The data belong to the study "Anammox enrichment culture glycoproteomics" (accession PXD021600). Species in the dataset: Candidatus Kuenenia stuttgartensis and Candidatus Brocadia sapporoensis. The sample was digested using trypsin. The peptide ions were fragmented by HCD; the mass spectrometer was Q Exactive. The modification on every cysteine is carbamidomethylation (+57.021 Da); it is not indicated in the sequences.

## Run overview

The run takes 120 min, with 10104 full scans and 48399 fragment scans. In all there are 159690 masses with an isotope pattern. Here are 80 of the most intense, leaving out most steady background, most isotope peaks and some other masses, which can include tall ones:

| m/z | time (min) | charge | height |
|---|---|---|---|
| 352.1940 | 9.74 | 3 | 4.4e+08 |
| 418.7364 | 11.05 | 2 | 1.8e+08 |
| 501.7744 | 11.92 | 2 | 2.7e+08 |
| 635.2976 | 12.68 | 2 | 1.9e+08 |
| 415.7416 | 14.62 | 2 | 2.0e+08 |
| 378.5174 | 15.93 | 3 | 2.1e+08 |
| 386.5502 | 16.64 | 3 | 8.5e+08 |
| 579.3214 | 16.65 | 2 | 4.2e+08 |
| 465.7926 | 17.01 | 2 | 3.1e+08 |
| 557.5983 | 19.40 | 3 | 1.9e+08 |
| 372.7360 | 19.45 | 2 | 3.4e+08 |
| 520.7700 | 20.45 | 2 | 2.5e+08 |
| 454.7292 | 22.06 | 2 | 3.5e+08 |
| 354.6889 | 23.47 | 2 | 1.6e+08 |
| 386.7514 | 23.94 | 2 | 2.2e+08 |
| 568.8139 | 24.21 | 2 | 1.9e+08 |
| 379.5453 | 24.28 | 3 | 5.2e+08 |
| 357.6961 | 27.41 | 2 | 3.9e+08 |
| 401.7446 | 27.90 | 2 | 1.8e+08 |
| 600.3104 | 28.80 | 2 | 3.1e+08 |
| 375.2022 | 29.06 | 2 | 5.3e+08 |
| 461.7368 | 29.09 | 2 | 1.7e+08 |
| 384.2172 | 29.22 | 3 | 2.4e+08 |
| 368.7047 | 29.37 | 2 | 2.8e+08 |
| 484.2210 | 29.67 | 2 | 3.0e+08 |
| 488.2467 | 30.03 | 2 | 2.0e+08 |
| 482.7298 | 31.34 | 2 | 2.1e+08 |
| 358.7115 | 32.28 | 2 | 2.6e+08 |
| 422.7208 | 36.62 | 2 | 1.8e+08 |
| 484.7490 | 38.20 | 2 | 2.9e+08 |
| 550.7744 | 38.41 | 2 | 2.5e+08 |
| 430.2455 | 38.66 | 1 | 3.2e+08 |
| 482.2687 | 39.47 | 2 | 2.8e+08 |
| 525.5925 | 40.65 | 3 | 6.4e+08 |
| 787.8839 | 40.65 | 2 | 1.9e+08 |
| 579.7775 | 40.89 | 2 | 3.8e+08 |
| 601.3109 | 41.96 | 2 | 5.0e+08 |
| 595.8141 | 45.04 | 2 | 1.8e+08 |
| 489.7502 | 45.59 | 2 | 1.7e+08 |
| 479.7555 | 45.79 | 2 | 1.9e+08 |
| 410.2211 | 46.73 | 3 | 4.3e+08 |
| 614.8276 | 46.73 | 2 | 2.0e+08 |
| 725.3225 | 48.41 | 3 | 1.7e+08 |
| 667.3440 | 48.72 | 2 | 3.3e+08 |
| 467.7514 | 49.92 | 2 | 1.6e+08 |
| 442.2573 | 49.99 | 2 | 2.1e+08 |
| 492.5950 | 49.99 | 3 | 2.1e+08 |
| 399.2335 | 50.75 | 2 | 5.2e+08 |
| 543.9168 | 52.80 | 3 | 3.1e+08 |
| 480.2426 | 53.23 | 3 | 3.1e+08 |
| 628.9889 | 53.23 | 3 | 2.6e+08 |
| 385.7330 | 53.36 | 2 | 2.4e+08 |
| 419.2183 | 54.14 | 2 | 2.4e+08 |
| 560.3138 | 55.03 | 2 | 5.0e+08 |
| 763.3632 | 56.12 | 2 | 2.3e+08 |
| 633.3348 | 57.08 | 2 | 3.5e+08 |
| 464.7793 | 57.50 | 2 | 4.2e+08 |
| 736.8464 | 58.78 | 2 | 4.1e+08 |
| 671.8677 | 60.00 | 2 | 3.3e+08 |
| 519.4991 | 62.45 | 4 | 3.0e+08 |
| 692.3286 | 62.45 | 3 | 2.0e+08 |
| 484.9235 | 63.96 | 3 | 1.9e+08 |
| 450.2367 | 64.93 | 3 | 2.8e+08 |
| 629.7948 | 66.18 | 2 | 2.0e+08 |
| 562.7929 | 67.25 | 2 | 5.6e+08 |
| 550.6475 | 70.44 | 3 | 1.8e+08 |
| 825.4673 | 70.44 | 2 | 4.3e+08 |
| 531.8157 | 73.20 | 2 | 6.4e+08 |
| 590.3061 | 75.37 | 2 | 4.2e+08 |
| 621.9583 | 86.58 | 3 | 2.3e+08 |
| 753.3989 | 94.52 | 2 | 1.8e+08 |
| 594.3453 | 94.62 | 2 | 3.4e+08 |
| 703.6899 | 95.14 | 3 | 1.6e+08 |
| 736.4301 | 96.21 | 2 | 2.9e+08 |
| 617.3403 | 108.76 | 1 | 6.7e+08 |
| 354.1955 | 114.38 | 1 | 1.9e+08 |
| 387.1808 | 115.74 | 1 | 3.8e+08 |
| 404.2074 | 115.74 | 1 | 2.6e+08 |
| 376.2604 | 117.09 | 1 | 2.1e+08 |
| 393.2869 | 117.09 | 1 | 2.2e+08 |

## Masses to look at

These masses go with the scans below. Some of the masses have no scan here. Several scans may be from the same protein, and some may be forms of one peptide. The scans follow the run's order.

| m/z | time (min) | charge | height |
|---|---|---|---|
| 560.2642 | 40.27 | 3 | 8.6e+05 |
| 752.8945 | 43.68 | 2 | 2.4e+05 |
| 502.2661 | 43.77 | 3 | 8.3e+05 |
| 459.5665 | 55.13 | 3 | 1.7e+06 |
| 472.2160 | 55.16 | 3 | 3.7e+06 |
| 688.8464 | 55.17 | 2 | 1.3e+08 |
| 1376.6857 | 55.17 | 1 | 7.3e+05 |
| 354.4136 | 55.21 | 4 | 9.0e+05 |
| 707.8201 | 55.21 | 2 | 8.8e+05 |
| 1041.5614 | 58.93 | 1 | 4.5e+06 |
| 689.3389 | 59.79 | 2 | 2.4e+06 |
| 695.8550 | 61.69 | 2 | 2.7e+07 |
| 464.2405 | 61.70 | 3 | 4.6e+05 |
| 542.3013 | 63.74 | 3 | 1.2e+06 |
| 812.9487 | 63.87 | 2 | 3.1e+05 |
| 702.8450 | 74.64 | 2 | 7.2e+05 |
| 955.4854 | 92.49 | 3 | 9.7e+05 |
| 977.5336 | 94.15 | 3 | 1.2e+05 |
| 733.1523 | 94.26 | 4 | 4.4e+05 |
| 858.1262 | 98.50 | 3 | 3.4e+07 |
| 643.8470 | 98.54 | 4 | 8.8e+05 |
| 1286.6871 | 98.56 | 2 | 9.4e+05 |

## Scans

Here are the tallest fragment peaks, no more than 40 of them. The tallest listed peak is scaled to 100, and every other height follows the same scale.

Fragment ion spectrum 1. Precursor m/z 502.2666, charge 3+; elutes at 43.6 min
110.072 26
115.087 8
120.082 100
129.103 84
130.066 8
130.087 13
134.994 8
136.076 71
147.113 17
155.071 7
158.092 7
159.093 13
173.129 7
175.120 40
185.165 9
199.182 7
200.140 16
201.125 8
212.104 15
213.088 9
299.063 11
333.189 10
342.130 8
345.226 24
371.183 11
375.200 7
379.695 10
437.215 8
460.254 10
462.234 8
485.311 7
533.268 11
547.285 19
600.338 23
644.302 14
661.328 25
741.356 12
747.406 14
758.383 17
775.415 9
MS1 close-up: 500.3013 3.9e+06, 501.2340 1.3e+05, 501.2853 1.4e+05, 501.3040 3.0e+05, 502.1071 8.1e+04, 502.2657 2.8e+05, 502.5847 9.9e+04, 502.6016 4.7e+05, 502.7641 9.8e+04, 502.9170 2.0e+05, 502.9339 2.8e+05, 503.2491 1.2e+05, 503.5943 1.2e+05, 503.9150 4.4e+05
Possible sequences:
* KGTVVDFPNSDAVR [0.99]
From: Rhamnogalacturonan lyase domain-containing protein (kustd1699, Q1PZD9, Kuenenia stuttgartiensis)
What each peak is:
- 175.120: y1
- 345.226: y3
- 460.254: y4
- 547.285: y5
- 661.328: y6
- 758.383: y7
- 379.695: y7++
- 485.311: b5
- 600.338: b6
- 747.406: b7
- 158.092: y1-NH3
- 644.302: y6-NH3
- 741.356: y7-NH3
- 371.183: y7-NH3++
- 173.129: internal TV-CO
- 201.125: internal TV
- 212.104: internal PN
- 120.082: Imm-F

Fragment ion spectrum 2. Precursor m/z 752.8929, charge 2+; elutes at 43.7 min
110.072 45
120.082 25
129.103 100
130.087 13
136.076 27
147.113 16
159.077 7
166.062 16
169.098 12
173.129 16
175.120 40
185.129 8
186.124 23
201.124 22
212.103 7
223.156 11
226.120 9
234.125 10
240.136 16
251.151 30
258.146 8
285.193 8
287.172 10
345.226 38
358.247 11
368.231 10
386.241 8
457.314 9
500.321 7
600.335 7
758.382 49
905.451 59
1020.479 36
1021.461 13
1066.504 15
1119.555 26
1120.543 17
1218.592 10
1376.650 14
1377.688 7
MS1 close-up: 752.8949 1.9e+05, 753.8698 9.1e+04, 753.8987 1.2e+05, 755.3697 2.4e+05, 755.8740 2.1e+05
Same neutral mass as scan 1, in a different charge state and at about the same time. Shared peaks include that scan's b6, y1, y3 and y7.
Possible sequences:
* KGTVVDFPNSDAVR [0.99]
From: Rhamnogalacturonan lyase domain-containing protein (kustd1699, Q1PZD9, Kuenenia stuttgartiensis)
What each peak is:
- 175.120: y1
- 345.226: y3
- 758.382: y7
- 905.451: y8
- 1020.479: y9
- 1119.555: y10
- 186.124: b2
- 287.172: b3
- 386.241: b4
- 600.335: b6
- 169.098: b2-NH3
- 368.231: b4-H2O
- 358.247: a4
- 159.077: internal GT
- 173.129: internal TV-CO
- 201.124: internal TV
- 212.103: internal PN
- 240.136: internal GTV-H2O
- 258.146: internal GTV
- 120.082: Imm-F

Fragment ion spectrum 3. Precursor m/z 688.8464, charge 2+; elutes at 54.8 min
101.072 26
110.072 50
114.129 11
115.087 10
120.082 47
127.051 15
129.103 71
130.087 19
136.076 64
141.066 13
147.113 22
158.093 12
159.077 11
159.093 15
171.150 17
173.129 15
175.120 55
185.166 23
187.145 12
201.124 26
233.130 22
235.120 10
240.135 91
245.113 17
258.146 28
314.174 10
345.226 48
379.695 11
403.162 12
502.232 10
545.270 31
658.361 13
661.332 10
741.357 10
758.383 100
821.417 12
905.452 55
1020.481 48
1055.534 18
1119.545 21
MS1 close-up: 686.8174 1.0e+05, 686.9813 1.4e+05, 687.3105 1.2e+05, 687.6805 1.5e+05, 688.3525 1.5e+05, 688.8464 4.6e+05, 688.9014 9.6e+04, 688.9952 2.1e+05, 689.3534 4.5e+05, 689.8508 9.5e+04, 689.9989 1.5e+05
Compared with scan 2, the neutral mass is about 128.09 Da lighter. Recurring here: scan 2's y1, y3, y7, y8, y9 and y10. Shifted by that mass: that scan's b3 to 159.077 (b2 here), b4 to 258.146 (b3 here).
Possible sequences:
* GTVVDFPNSDAVR [0.99]
From: Rhamnogalacturonan lyase domain-containing protein (kustd1699, Q1PZD9, Kuenenia stuttgartiensis)
What each peak is:
- 175.120: y1
- 345.226: y3
- 661.332: y6
- 758.383: y7
- 379.695: y7++
- 905.452: y8
- 1020.481: y9
- 1119.545: y10
- 159.077: b2
- 258.146: b3
- 158.093: y1-NH3
- 741.357: y7-NH3
- 502.232: y9-NH3++
- 141.066: b2-H2O
- 240.135: b3-H2O
- 173.129: internal TV-CO
- 201.124: internal TV
- 314.174: internal VVD
- 120.082: Imm-F

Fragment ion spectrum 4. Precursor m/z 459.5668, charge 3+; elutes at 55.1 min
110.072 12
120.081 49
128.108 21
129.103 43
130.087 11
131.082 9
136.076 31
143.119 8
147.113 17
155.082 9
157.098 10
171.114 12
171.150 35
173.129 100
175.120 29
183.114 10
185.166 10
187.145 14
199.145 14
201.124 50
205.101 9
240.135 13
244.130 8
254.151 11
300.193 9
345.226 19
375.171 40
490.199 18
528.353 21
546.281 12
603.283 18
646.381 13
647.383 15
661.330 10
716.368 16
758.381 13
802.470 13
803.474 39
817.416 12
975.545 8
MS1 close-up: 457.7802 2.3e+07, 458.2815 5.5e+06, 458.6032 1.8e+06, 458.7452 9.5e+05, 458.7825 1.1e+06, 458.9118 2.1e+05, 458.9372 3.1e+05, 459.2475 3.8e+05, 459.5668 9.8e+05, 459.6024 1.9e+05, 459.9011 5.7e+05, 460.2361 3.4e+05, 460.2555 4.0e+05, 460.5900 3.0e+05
Same neutral mass as scan 3, at another charge and at about the same time. Recurring here: scan 3's y1, y3, y6 and y7.
Possible sequences:
* GTVVDFPNSDAVR [0.90]
From: Rhamnogalacturonan lyase domain-containing protein (kustd1699, Q1PZD9, Kuenenia stuttgartiensis)
What each peak is:
- 175.120: y1
- 345.226: y3
- 661.330: y6
- 758.381: y7
- 716.368: b7
- 240.135: b3-H2O
- 131.082: a2
- 120.081: Imm-F

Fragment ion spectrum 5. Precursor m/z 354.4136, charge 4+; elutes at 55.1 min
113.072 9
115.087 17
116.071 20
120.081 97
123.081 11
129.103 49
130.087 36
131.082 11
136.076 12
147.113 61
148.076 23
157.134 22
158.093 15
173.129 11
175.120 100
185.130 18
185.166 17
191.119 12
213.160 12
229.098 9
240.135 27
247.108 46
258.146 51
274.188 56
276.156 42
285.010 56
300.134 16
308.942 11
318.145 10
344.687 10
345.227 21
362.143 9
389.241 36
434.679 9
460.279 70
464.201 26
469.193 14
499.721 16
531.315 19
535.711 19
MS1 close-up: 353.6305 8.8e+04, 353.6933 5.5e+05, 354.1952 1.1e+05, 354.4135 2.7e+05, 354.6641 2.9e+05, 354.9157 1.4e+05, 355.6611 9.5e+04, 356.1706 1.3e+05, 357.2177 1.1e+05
Possible sequences:
* GTVVDFPNSDAVR with a calcium ion in place of two protons (+37.947 Da) (unlocalised) [0.40]
* other [0.60]
From: Rhamnogalacturonan lyase domain-containing protein (kustd1699, Q1PZD9, Kuenenia stuttgartiensis), if the peptide is right
What each peak is:
- 175.120: y1
- 274.188: y2
- 345.227: y3
- 258.146: b3
- 158.093: y1-NH3
- 240.135: b3-H2O
- 131.082: a2
- 120.081: Imm-F

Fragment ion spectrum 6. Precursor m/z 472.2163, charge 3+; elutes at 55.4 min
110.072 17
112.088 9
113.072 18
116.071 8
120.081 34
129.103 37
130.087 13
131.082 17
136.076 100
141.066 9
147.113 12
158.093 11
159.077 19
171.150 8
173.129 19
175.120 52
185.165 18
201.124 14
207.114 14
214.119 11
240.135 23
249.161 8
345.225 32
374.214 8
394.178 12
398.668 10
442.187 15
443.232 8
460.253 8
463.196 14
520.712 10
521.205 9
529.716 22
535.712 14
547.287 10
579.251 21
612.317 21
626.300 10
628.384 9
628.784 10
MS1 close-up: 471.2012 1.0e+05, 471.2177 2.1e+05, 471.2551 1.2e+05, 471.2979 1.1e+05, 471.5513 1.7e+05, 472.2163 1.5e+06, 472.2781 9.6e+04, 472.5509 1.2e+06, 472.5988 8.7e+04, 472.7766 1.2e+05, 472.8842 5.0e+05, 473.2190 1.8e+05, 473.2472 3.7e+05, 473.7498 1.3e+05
Compared with scan 3, this peptide measures about 37.95 Da heavier. Shared peaks include that scan's b2, y1 and y3.
Possible sequences:
* GTVVDFPNSDAVR with a calcium ion in place of two protons (+37.947 Da) (unlocalised) [0.90]
From: Rhamnogalacturonan lyase domain-containing protein (kustd1699, Q1PZD9, Kuenenia stuttgartiensis)
What each peak is:
- 175.120: y1
- 345.225: y3
- 460.253: y4
- 547.287: y5
- 529.716: y9++
- 579.251: y10++
- 628.784: y11++
- 159.077: b2
- 158.093: y1-NH3
- 520.712: y9-H2O++
- 521.205: y9-NH3++
- 141.066: b2-H2O
- 240.135: b3-H2O
- 131.082: a2
- 173.129: internal TV-CO
- 201.124: internal TV
- 112.088: Imm-R-NH3
- 120.081: Imm-F

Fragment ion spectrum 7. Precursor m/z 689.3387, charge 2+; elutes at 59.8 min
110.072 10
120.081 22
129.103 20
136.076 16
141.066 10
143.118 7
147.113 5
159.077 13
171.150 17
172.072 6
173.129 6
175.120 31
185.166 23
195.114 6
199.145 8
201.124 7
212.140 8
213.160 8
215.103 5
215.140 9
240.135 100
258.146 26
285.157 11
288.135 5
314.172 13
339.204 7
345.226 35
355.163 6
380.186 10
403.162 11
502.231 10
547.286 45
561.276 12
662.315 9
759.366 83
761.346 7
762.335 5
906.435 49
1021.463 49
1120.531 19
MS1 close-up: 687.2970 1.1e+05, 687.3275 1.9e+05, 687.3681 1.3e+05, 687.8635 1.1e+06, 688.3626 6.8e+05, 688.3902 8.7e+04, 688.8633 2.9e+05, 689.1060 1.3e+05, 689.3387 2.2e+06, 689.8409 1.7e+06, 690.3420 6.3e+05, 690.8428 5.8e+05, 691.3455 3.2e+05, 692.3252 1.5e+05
Compared with scan 4, the neutral mass is about 0.98 Da heavier. Recurring here: that scan's y1 and y3. Moved by the same mass: scan 4's y6 to 662.315, y7 to 759.366.
Possible sequences:
* GTVVDFPN[Deamidated]SDAVR [0.99]
From: Rhamnogalacturonan lyase domain-containing protein (kustd1699, Q1PZD9, Kuenenia stuttgartiensis)
What each peak is:
- 175.120: y1
- 345.226: y3
- 547.286: y5
- 662.315: y6
- 759.366: y7
- 380.186: y7++
- 906.435: y8
- 1021.463: y9
- 1120.531: y10
- 159.077: b2
- 258.146: b3
- 502.231: y9-H2O++
- 141.066: b2-H2O
- 240.135: b3-H2O
- 339.204: b4-H2O
- 171.150: internal VV-CO
- 173.129: internal TV-CO
- 199.145: internal VV
- 201.124: internal TV
- 215.103: internal VD
- 314.172: internal VVD
- 120.081: Imm-F

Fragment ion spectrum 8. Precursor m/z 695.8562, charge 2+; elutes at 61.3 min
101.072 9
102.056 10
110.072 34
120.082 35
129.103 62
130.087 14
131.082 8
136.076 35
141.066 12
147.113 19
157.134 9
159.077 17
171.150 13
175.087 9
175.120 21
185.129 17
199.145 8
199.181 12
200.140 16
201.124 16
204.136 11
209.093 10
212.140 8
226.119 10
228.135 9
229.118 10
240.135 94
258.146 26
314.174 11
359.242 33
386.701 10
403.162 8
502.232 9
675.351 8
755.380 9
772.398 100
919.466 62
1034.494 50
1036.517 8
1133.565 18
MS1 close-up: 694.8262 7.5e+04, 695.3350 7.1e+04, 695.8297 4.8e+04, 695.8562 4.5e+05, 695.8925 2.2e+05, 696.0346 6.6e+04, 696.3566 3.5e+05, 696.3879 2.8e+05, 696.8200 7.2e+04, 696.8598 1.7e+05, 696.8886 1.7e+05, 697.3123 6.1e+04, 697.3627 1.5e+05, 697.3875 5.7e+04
Possible sequences:
* GTVVDFPNSD[Methyl]AVR [0.40]
* GTVVDFPNSDAVR[Methyl] [0.15]
* other [0.45]
The fragments leave the site open.
From: Rhamnogalacturonan lyase domain-containing protein (kustd1699, Q1PZD9, Kuenenia stuttgartiensis), if the peptide is right
What each peak is for the first candidate:
- 175.120: y1
- 675.351: y6
- 772.398: y7
- 386.701: y7++
- 919.466: y8
- 1034.494: y9
- 1133.565: y10
- 159.077: b2
- 258.146: b3
- 141.066: b2-H2O
- 240.135: b3-H2O
- 131.082: a2
- 171.150: internal VV-CO
- 199.145: internal VV
- 201.124: internal TV
- 314.174: internal VVD
- 120.082: Imm-F

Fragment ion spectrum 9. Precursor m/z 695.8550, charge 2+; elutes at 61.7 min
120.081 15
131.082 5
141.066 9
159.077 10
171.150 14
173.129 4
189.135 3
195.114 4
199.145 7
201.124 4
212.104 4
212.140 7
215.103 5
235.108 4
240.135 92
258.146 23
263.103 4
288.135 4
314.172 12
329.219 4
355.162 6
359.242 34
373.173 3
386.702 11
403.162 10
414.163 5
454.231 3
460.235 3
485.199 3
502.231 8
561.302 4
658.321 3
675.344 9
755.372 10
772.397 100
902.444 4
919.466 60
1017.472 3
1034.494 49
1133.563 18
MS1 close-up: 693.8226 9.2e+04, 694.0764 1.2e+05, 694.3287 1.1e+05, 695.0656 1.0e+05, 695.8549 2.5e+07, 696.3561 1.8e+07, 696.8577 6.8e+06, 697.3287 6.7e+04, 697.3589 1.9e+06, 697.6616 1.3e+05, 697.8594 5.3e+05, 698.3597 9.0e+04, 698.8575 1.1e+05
Relative to scan 4, this peptide measures about 14.02 Da heavier. Moved by the same mass: scan 4's y1 to 189.135, y3 to 359.242, y6 to 675.344, y7 to 772.397.
Possible sequences:
* GTVVDFPNSDAVR[Methyl] [0.90]
From: Rhamnogalacturonan lyase domain-containing protein (kustd1699, Q1PZD9, Kuenenia stuttgartiensis)
What each peak is:
- 189.135: y1
- 359.242: y3
- 561.302: y5
- 675.344: y6
- 772.397: y7
- 386.702: y7++
- 919.466: y8
- 460.235: y8++
- 1034.494: y9
- 1133.563: y10
- 159.077: b2
- 258.146: b3
- 658.321: y6-NH3
- 755.372: y7-NH3
- 902.444: y8-NH3
- 1017.472: y9-NH3
- 141.066: b2-H2O
- 240.135: b3-H2O
- 454.231: b5-H2O
- 131.082: a2
- 171.150: internal VV-CO
- 173.129: internal TV-CO
- 199.145: internal VV
- 201.124: internal TV
- 212.104: internal PN
- 215.103: internal VD
- 235.108: internal DF-CO
- 263.103: internal DF
- 314.172: internal VVD
- 373.173: internal SDAV
- 414.163: internal PNSD
- 485.199: internal PNSDA
- 120.081: Imm-F

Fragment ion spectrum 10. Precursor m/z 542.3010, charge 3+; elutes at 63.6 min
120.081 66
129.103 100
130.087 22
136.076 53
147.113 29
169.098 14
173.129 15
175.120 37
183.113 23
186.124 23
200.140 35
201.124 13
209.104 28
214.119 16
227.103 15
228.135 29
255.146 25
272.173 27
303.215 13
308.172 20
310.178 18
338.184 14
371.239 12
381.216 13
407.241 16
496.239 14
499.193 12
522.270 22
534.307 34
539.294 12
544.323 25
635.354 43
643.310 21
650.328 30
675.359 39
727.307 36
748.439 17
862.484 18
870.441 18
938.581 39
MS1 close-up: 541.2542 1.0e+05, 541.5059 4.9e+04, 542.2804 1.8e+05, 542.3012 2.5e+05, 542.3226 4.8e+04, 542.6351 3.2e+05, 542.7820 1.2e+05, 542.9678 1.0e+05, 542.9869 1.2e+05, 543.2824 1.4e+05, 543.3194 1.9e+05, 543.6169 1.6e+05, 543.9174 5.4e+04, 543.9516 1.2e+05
Possible sequences:
* HAVVDQLNLTYVPR [0.99]
From: Rhamnogalacturonan lyase domain-containing protein (kustd1699, Q1PZD9, Kuenenia stuttgartiensis)
What each peak is:
- 175.120: y1
- 272.173: y2
- 371.239: y3
- 186.124: y3++
- 534.307: y4
- 635.354: y5
- 748.439: y6
- 862.484: y7
- 209.104: b2
- 308.172: b3
- 407.241: b4
- 522.270: b5
- 650.328: b6
- 255.146: y2-NH3
- 136.076: Imm-Y

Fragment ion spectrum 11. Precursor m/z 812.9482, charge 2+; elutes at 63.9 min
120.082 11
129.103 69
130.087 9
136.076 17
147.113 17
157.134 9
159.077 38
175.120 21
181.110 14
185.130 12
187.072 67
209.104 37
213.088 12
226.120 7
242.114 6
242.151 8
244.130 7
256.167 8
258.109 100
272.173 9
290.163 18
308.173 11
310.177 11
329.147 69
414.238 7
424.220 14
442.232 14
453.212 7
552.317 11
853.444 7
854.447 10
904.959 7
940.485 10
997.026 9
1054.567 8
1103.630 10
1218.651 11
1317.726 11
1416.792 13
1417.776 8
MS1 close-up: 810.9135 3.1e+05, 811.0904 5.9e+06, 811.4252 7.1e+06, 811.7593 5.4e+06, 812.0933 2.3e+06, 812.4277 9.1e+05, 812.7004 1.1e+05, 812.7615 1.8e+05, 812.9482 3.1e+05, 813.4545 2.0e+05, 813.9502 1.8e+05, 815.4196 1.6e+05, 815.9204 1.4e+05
The same neutral mass as scan 10, in a different charge state and at about the same time. The peaks in common include scan 10's b2, b3, y1 and y2.
Possible sequences:
* HAVVDQLNLTYVPR [0.90]
From: Rhamnogalacturonan lyase domain-containing protein (kustd1699, Q1PZD9, Kuenenia stuttgartiensis)
What each peak is:
- 175.120: y1
- 272.173: y2
- 1103.630: y9
- 552.317: y9++
- 1218.651: y10
- 1317.726: y11
- 1416.792: y12
- 209.104: b2
- 308.173: b3
- 290.163: b3-H2O
- 181.110: a2
- 442.232: internal VVDQ
- 136.076: Imm-Y

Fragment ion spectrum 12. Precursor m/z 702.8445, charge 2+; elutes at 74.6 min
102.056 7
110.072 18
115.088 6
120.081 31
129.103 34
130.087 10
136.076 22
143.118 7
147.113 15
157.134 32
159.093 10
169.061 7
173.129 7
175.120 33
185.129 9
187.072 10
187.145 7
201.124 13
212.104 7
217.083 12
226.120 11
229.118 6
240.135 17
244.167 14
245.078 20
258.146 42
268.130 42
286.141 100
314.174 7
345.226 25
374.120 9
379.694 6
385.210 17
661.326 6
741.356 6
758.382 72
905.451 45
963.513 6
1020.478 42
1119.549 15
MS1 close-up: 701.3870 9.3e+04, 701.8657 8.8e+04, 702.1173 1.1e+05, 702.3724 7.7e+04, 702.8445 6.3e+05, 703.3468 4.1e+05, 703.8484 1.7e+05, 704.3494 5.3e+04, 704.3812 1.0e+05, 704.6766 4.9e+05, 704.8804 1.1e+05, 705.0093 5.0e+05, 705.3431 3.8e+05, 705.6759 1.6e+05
Relative to scan 4, this peptide measures about 28.00 Da heavier. Recurring here: scan 4's y1, y3, y6 and y7.
Possible sequences:
* [Formyl]-GTVVDFPNSDAVR [0.75]
* GT[Formyl]VVDFPNSDAVR [0.10]
* other [0.15]
The fragments leave the site open.
From: Rhamnogalacturonan lyase domain-containing protein (kustd1699, Q1PZD9, Kuenenia stuttgartiensis)
What each peak is for the first candidate:
- 175.120: y1
- 345.226: y3
- 661.326: y6
- 758.382: y7
- 379.694: y7++
- 905.451: y8
- 1020.478: y9
- 1119.549: y10
- 187.072: b2
- 286.141: b3
- 385.210: b4
- 741.356: y7-NH3
- 169.061: b2-H2O
- 268.130: b3-H2O
- 258.146: a3
- 173.129: internal TV-CO
- 201.124: internal TV
- 212.104: internal PN
- 314.174: internal VVD
- 120.081: Imm-F

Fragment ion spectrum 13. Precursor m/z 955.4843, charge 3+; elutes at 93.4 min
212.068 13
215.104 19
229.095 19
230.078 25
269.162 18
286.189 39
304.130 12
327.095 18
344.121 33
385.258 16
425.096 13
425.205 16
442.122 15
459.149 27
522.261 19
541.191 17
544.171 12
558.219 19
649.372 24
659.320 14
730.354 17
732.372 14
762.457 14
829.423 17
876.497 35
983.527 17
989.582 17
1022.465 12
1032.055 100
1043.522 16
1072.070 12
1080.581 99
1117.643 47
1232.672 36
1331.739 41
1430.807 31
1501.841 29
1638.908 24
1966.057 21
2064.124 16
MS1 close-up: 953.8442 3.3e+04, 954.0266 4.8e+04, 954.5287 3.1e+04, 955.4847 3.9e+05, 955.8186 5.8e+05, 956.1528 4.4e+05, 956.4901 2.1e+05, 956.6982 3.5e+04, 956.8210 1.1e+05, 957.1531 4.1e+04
Possible sequences:
* VDNNDFPPPTEHAVVDQLNLTYVPR[Methyl] [0.90]
From: Rhamnogalacturonan lyase domain-containing protein (kustd1699, Q1PZD9, Kuenenia stuttgartiensis)
What each peak is:
- 286.189: y2
- 385.258: y3
- 649.372: y5
- 762.457: y6
- 876.497: y7
- 989.582: y8
- 1117.643: y9
- 1232.672: y10
- 1331.739: y11
- 1430.807: y12
- 1501.841: y13
- 1638.908: y14
- 1966.057: y17
- 983.527: y17++
- 1032.055: y18++
- 1080.581: y19++
- 215.104: b2
- 558.219: b5
- 269.162: y2-NH3
- 1072.070: y19-NH3++
- 541.191: b5-NH3
- 229.095: internal NN
- 230.078: internal DN
- 344.121: internal DNN
- 425.205: internal PPTE
- 459.149: internal DNND
- 522.261: internal PPPTE
- 659.320: internal PPPTEH

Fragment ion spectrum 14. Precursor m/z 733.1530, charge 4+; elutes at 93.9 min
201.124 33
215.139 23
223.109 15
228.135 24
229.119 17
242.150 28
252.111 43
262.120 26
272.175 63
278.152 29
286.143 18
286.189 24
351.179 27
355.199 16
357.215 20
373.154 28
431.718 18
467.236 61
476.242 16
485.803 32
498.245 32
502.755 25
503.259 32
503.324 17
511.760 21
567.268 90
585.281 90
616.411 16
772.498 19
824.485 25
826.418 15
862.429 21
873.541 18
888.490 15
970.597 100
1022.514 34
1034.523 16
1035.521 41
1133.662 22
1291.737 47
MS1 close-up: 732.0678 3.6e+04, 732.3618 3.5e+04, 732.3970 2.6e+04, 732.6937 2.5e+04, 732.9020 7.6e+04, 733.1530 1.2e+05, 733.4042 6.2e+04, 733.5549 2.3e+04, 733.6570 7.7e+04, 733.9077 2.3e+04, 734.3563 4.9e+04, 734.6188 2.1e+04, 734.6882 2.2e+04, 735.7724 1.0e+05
Possible sequences:
* HNVFSPPTAALQFNLGTYPTGVIKEVK picked at isotope +1 [0.95]
From: Rhamnogalacturonan lyase domain-containing protein (kustd1699, Q1PZD9, Kuenenia stuttgartiensis)
What each peak is:
- 503.324: y4
- 616.411: y5
- 772.498: y7
- 873.541: y8
- 970.597: y9
- 485.803: y9++
- 1133.662: y10
- 1291.737: y12
- 252.111: b2
- 351.179: b3
- 498.245: b4
- 585.281: b5
- 476.242: b9++
- 1022.514: b10
- 511.760: b10++
- 357.215: y3-H2O
- 888.490: y16-H2O++
- 567.268: b5-H2O
- 862.429: b8-H2O
- 431.718: b8-H2O++
- 467.236: b9-H2O++
- 502.755: b10-H2O++
- 201.124: internal EV-CO
- 228.135: internal NL
- 229.119: internal EV
- 242.150: internal LQ
- 262.120: internal FN
- 355.199: internal PTGV
- 503.259: b10-H2O++ M+1

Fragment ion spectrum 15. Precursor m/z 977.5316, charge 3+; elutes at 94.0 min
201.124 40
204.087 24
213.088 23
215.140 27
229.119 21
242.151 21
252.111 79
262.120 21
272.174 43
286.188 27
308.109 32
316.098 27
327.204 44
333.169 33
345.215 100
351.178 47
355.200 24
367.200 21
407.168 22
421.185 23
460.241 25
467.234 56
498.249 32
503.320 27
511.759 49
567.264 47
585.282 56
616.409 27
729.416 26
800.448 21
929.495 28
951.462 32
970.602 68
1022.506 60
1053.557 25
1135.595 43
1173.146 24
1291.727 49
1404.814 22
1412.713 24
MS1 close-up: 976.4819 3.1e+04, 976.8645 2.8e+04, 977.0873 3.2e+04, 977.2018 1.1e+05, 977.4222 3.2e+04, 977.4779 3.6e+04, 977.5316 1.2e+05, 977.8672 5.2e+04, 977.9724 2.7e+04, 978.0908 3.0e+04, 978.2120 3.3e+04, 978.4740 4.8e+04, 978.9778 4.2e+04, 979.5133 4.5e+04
Possible sequences:
* HNVFSPPTAALQFNLGTYPTGVIKEVK picked at isotope +2 [0.55]
* HNVFSPPTAALQFN[Deamidated]LGTYPTGVIKEVK picked at isotope +1 [0.30]
* other [0.15]
The 1 Da shift has two readings: isotope or deamidation.
From: Rhamnogalacturonan lyase domain-containing protein (kustd1699, Q1PZD9, Kuenenia stuttgartiensis)
What each peak is for the first candidate:
- 503.320: y4
- 616.409: y5
- 970.602: y9
- 1291.727: y12
- 1404.814: y13
- 252.111: b2
- 351.178: b3
- 498.249: b4
- 585.282: b5
- 951.462: b9
- 1022.506: b10
- 511.759: b10++
- 1135.595: b11
- 333.169: b3-H2O
- 567.264: b5-H2O
- 467.234: b9-H2O++
- 201.124: internal EV-CO
- 229.119: internal EV
- 242.151: internal LQ
- 262.120: internal FN
- 355.200: internal PTGV
- 367.200: internal PPTA

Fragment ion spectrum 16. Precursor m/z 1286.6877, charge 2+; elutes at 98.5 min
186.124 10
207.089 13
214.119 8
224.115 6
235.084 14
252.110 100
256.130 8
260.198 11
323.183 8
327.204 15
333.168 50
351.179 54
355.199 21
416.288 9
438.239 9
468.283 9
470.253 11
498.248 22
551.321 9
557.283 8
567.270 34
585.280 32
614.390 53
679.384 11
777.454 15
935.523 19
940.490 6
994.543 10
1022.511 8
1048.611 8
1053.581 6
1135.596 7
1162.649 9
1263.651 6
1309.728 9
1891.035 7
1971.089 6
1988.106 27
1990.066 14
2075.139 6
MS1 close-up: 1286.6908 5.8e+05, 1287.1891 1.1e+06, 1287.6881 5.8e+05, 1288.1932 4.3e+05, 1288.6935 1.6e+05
Possible sequences:
* HNVFSPPTAALQFNLGTYPTGVIK [0.99]
From: Rhamnogalacturonan lyase domain-containing protein (kustd1699, Q1PZD9, Kuenenia stuttgartiensis)
What each peak is:
- 260.198: y2
- 416.288: y4
- 614.390: y6
- 777.454: y7
- 935.523: y9
- 1048.611: y10
- 1162.649: y11
- 1309.728: y12
- 1891.035: y18
- 1988.106: y19
- 994.543: y19++
- 2075.139: y20
- 252.110: b2
- 351.179: b3
- 498.248: b4
- 585.280: b5
- 1022.511: b10
- 1135.596: b11
- 1263.651: b12
- 235.084: b2-NH3
- 333.168: b3-H2O
- 567.270: b5-H2O
- 224.115: a2
- 323.183: a3
- 470.253: a4
- 557.283: a5
- 186.124: internal NV-CO
- 214.119: internal NV
- 256.130: internal PTG
- 355.199: internal PTGV
- 438.239: internal PPTAA
- 468.283: internal PTGVI
- 551.321: internal PPTAAL

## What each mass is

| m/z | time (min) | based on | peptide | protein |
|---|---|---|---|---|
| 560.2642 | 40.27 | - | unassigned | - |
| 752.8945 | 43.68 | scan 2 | KGTVVDFPNSDAVR | Rhamnogalacturonan lyase domain-containing protein (Q1PZD9) |
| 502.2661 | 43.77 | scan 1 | KGTVVDFPNSDAVR | Rhamnogalacturonan lyase domain-containing protein (Q1PZD9) |
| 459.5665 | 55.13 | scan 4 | GTVVDFPNSDAVR | Rhamnogalacturonan lyase domain-containing protein (Q1PZD9) |
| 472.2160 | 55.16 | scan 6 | GTVVDFPNSDAVR with a calcium ion in place of two protons (+37.947 Da) (unlocalised) | Rhamnogalacturonan lyase domain-containing protein (Q1PZD9) |
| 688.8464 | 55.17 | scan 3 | GTVVDFPNSDAVR | Rhamnogalacturonan lyase domain-containing protein (Q1PZD9) |
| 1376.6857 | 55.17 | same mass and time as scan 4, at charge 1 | GTVVDFPNSDAVR | Rhamnogalacturonan lyase domain-containing protein (Q1PZD9) |
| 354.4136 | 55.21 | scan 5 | GTVVDFPNSDAVR + a calcium ion in place of two protons (+37.947 Da) (site open) (only a guess) | Rhamnogalacturonan lyase domain-containing protein (Q1PZD9), if the peptide is right |
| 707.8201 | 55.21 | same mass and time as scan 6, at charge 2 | GTVVDFPNSDAVR and a calcium ion in place of two protons (+37.947 Da), position not fixed by the fragments | Rhamnogalacturonan lyase domain-containing protein (Q1PZD9) |
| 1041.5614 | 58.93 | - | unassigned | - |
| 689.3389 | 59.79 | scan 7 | GTVVDFPN[Deamidated]SDAVR | Rhamnogalacturonan lyase domain-containing protein (Q1PZD9) |
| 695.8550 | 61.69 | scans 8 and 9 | GTVVDFPNSDAVR[Methyl] | Rhamnogalacturonan lyase domain-containing protein (Q1PZD9) |
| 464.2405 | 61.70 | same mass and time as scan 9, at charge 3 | GTVVDFPNSDAVR[Methyl] | Rhamnogalacturonan lyase domain-containing protein (Q1PZD9) |
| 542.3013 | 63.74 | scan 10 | HAVVDQLNLTYVPR | Rhamnogalacturonan lyase domain-containing protein (Q1PZD9) |
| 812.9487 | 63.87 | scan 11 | HAVVDQLNLTYVPR | Rhamnogalacturonan lyase domain-containing protein (Q1PZD9) |
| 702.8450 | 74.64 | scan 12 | [Formyl]-GTVVDFPNSDAVR (site uncertain) | Rhamnogalacturonan lyase domain-containing protein (Q1PZD9) |
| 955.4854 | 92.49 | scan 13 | VDNNDFPPPTEHAVVDQLNLTYVPR[Methyl] | Rhamnogalacturonan lyase domain-containing protein (Q1PZD9) |
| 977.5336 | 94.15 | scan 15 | HNVFSPPTAALQFNLGTYPTGVIKEVK picked at isotope +2 (uncertain) | Rhamnogalacturonan lyase domain-containing protein (Q1PZD9) |
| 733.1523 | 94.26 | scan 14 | HNVFSPPTAALQFNLGTYPTGVIKEVK picked at isotope +1 | Rhamnogalacturonan lyase domain-containing protein (Q1PZD9) |
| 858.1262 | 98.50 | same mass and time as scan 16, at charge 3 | HNVFSPPTAALQFNLGTYPTGVIK | Rhamnogalacturonan lyase domain-containing protein (Q1PZD9) |
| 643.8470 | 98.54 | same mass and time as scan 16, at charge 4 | HNVFSPPTAALQFNLGTYPTGVIK | Rhamnogalacturonan lyase domain-containing protein (Q1PZD9) |
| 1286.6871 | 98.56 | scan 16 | HNVFSPPTAALQFNLGTYPTGVIK | Rhamnogalacturonan lyase domain-containing protein (Q1PZD9) |

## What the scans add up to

- Scans 1, 2, 3, 4, 6, 7, 9, 10, 11, 12, 13, 14, 15 and 16: 6 peptides of Rhamnogalacturonan lyase domain-containing protein (kustd1699, Q1PZD9, Kuenenia stuttgartiensis). These scans cover residues 111-135 and 141-181 of its 263 residues. Scans 5 and 8 may belong here too.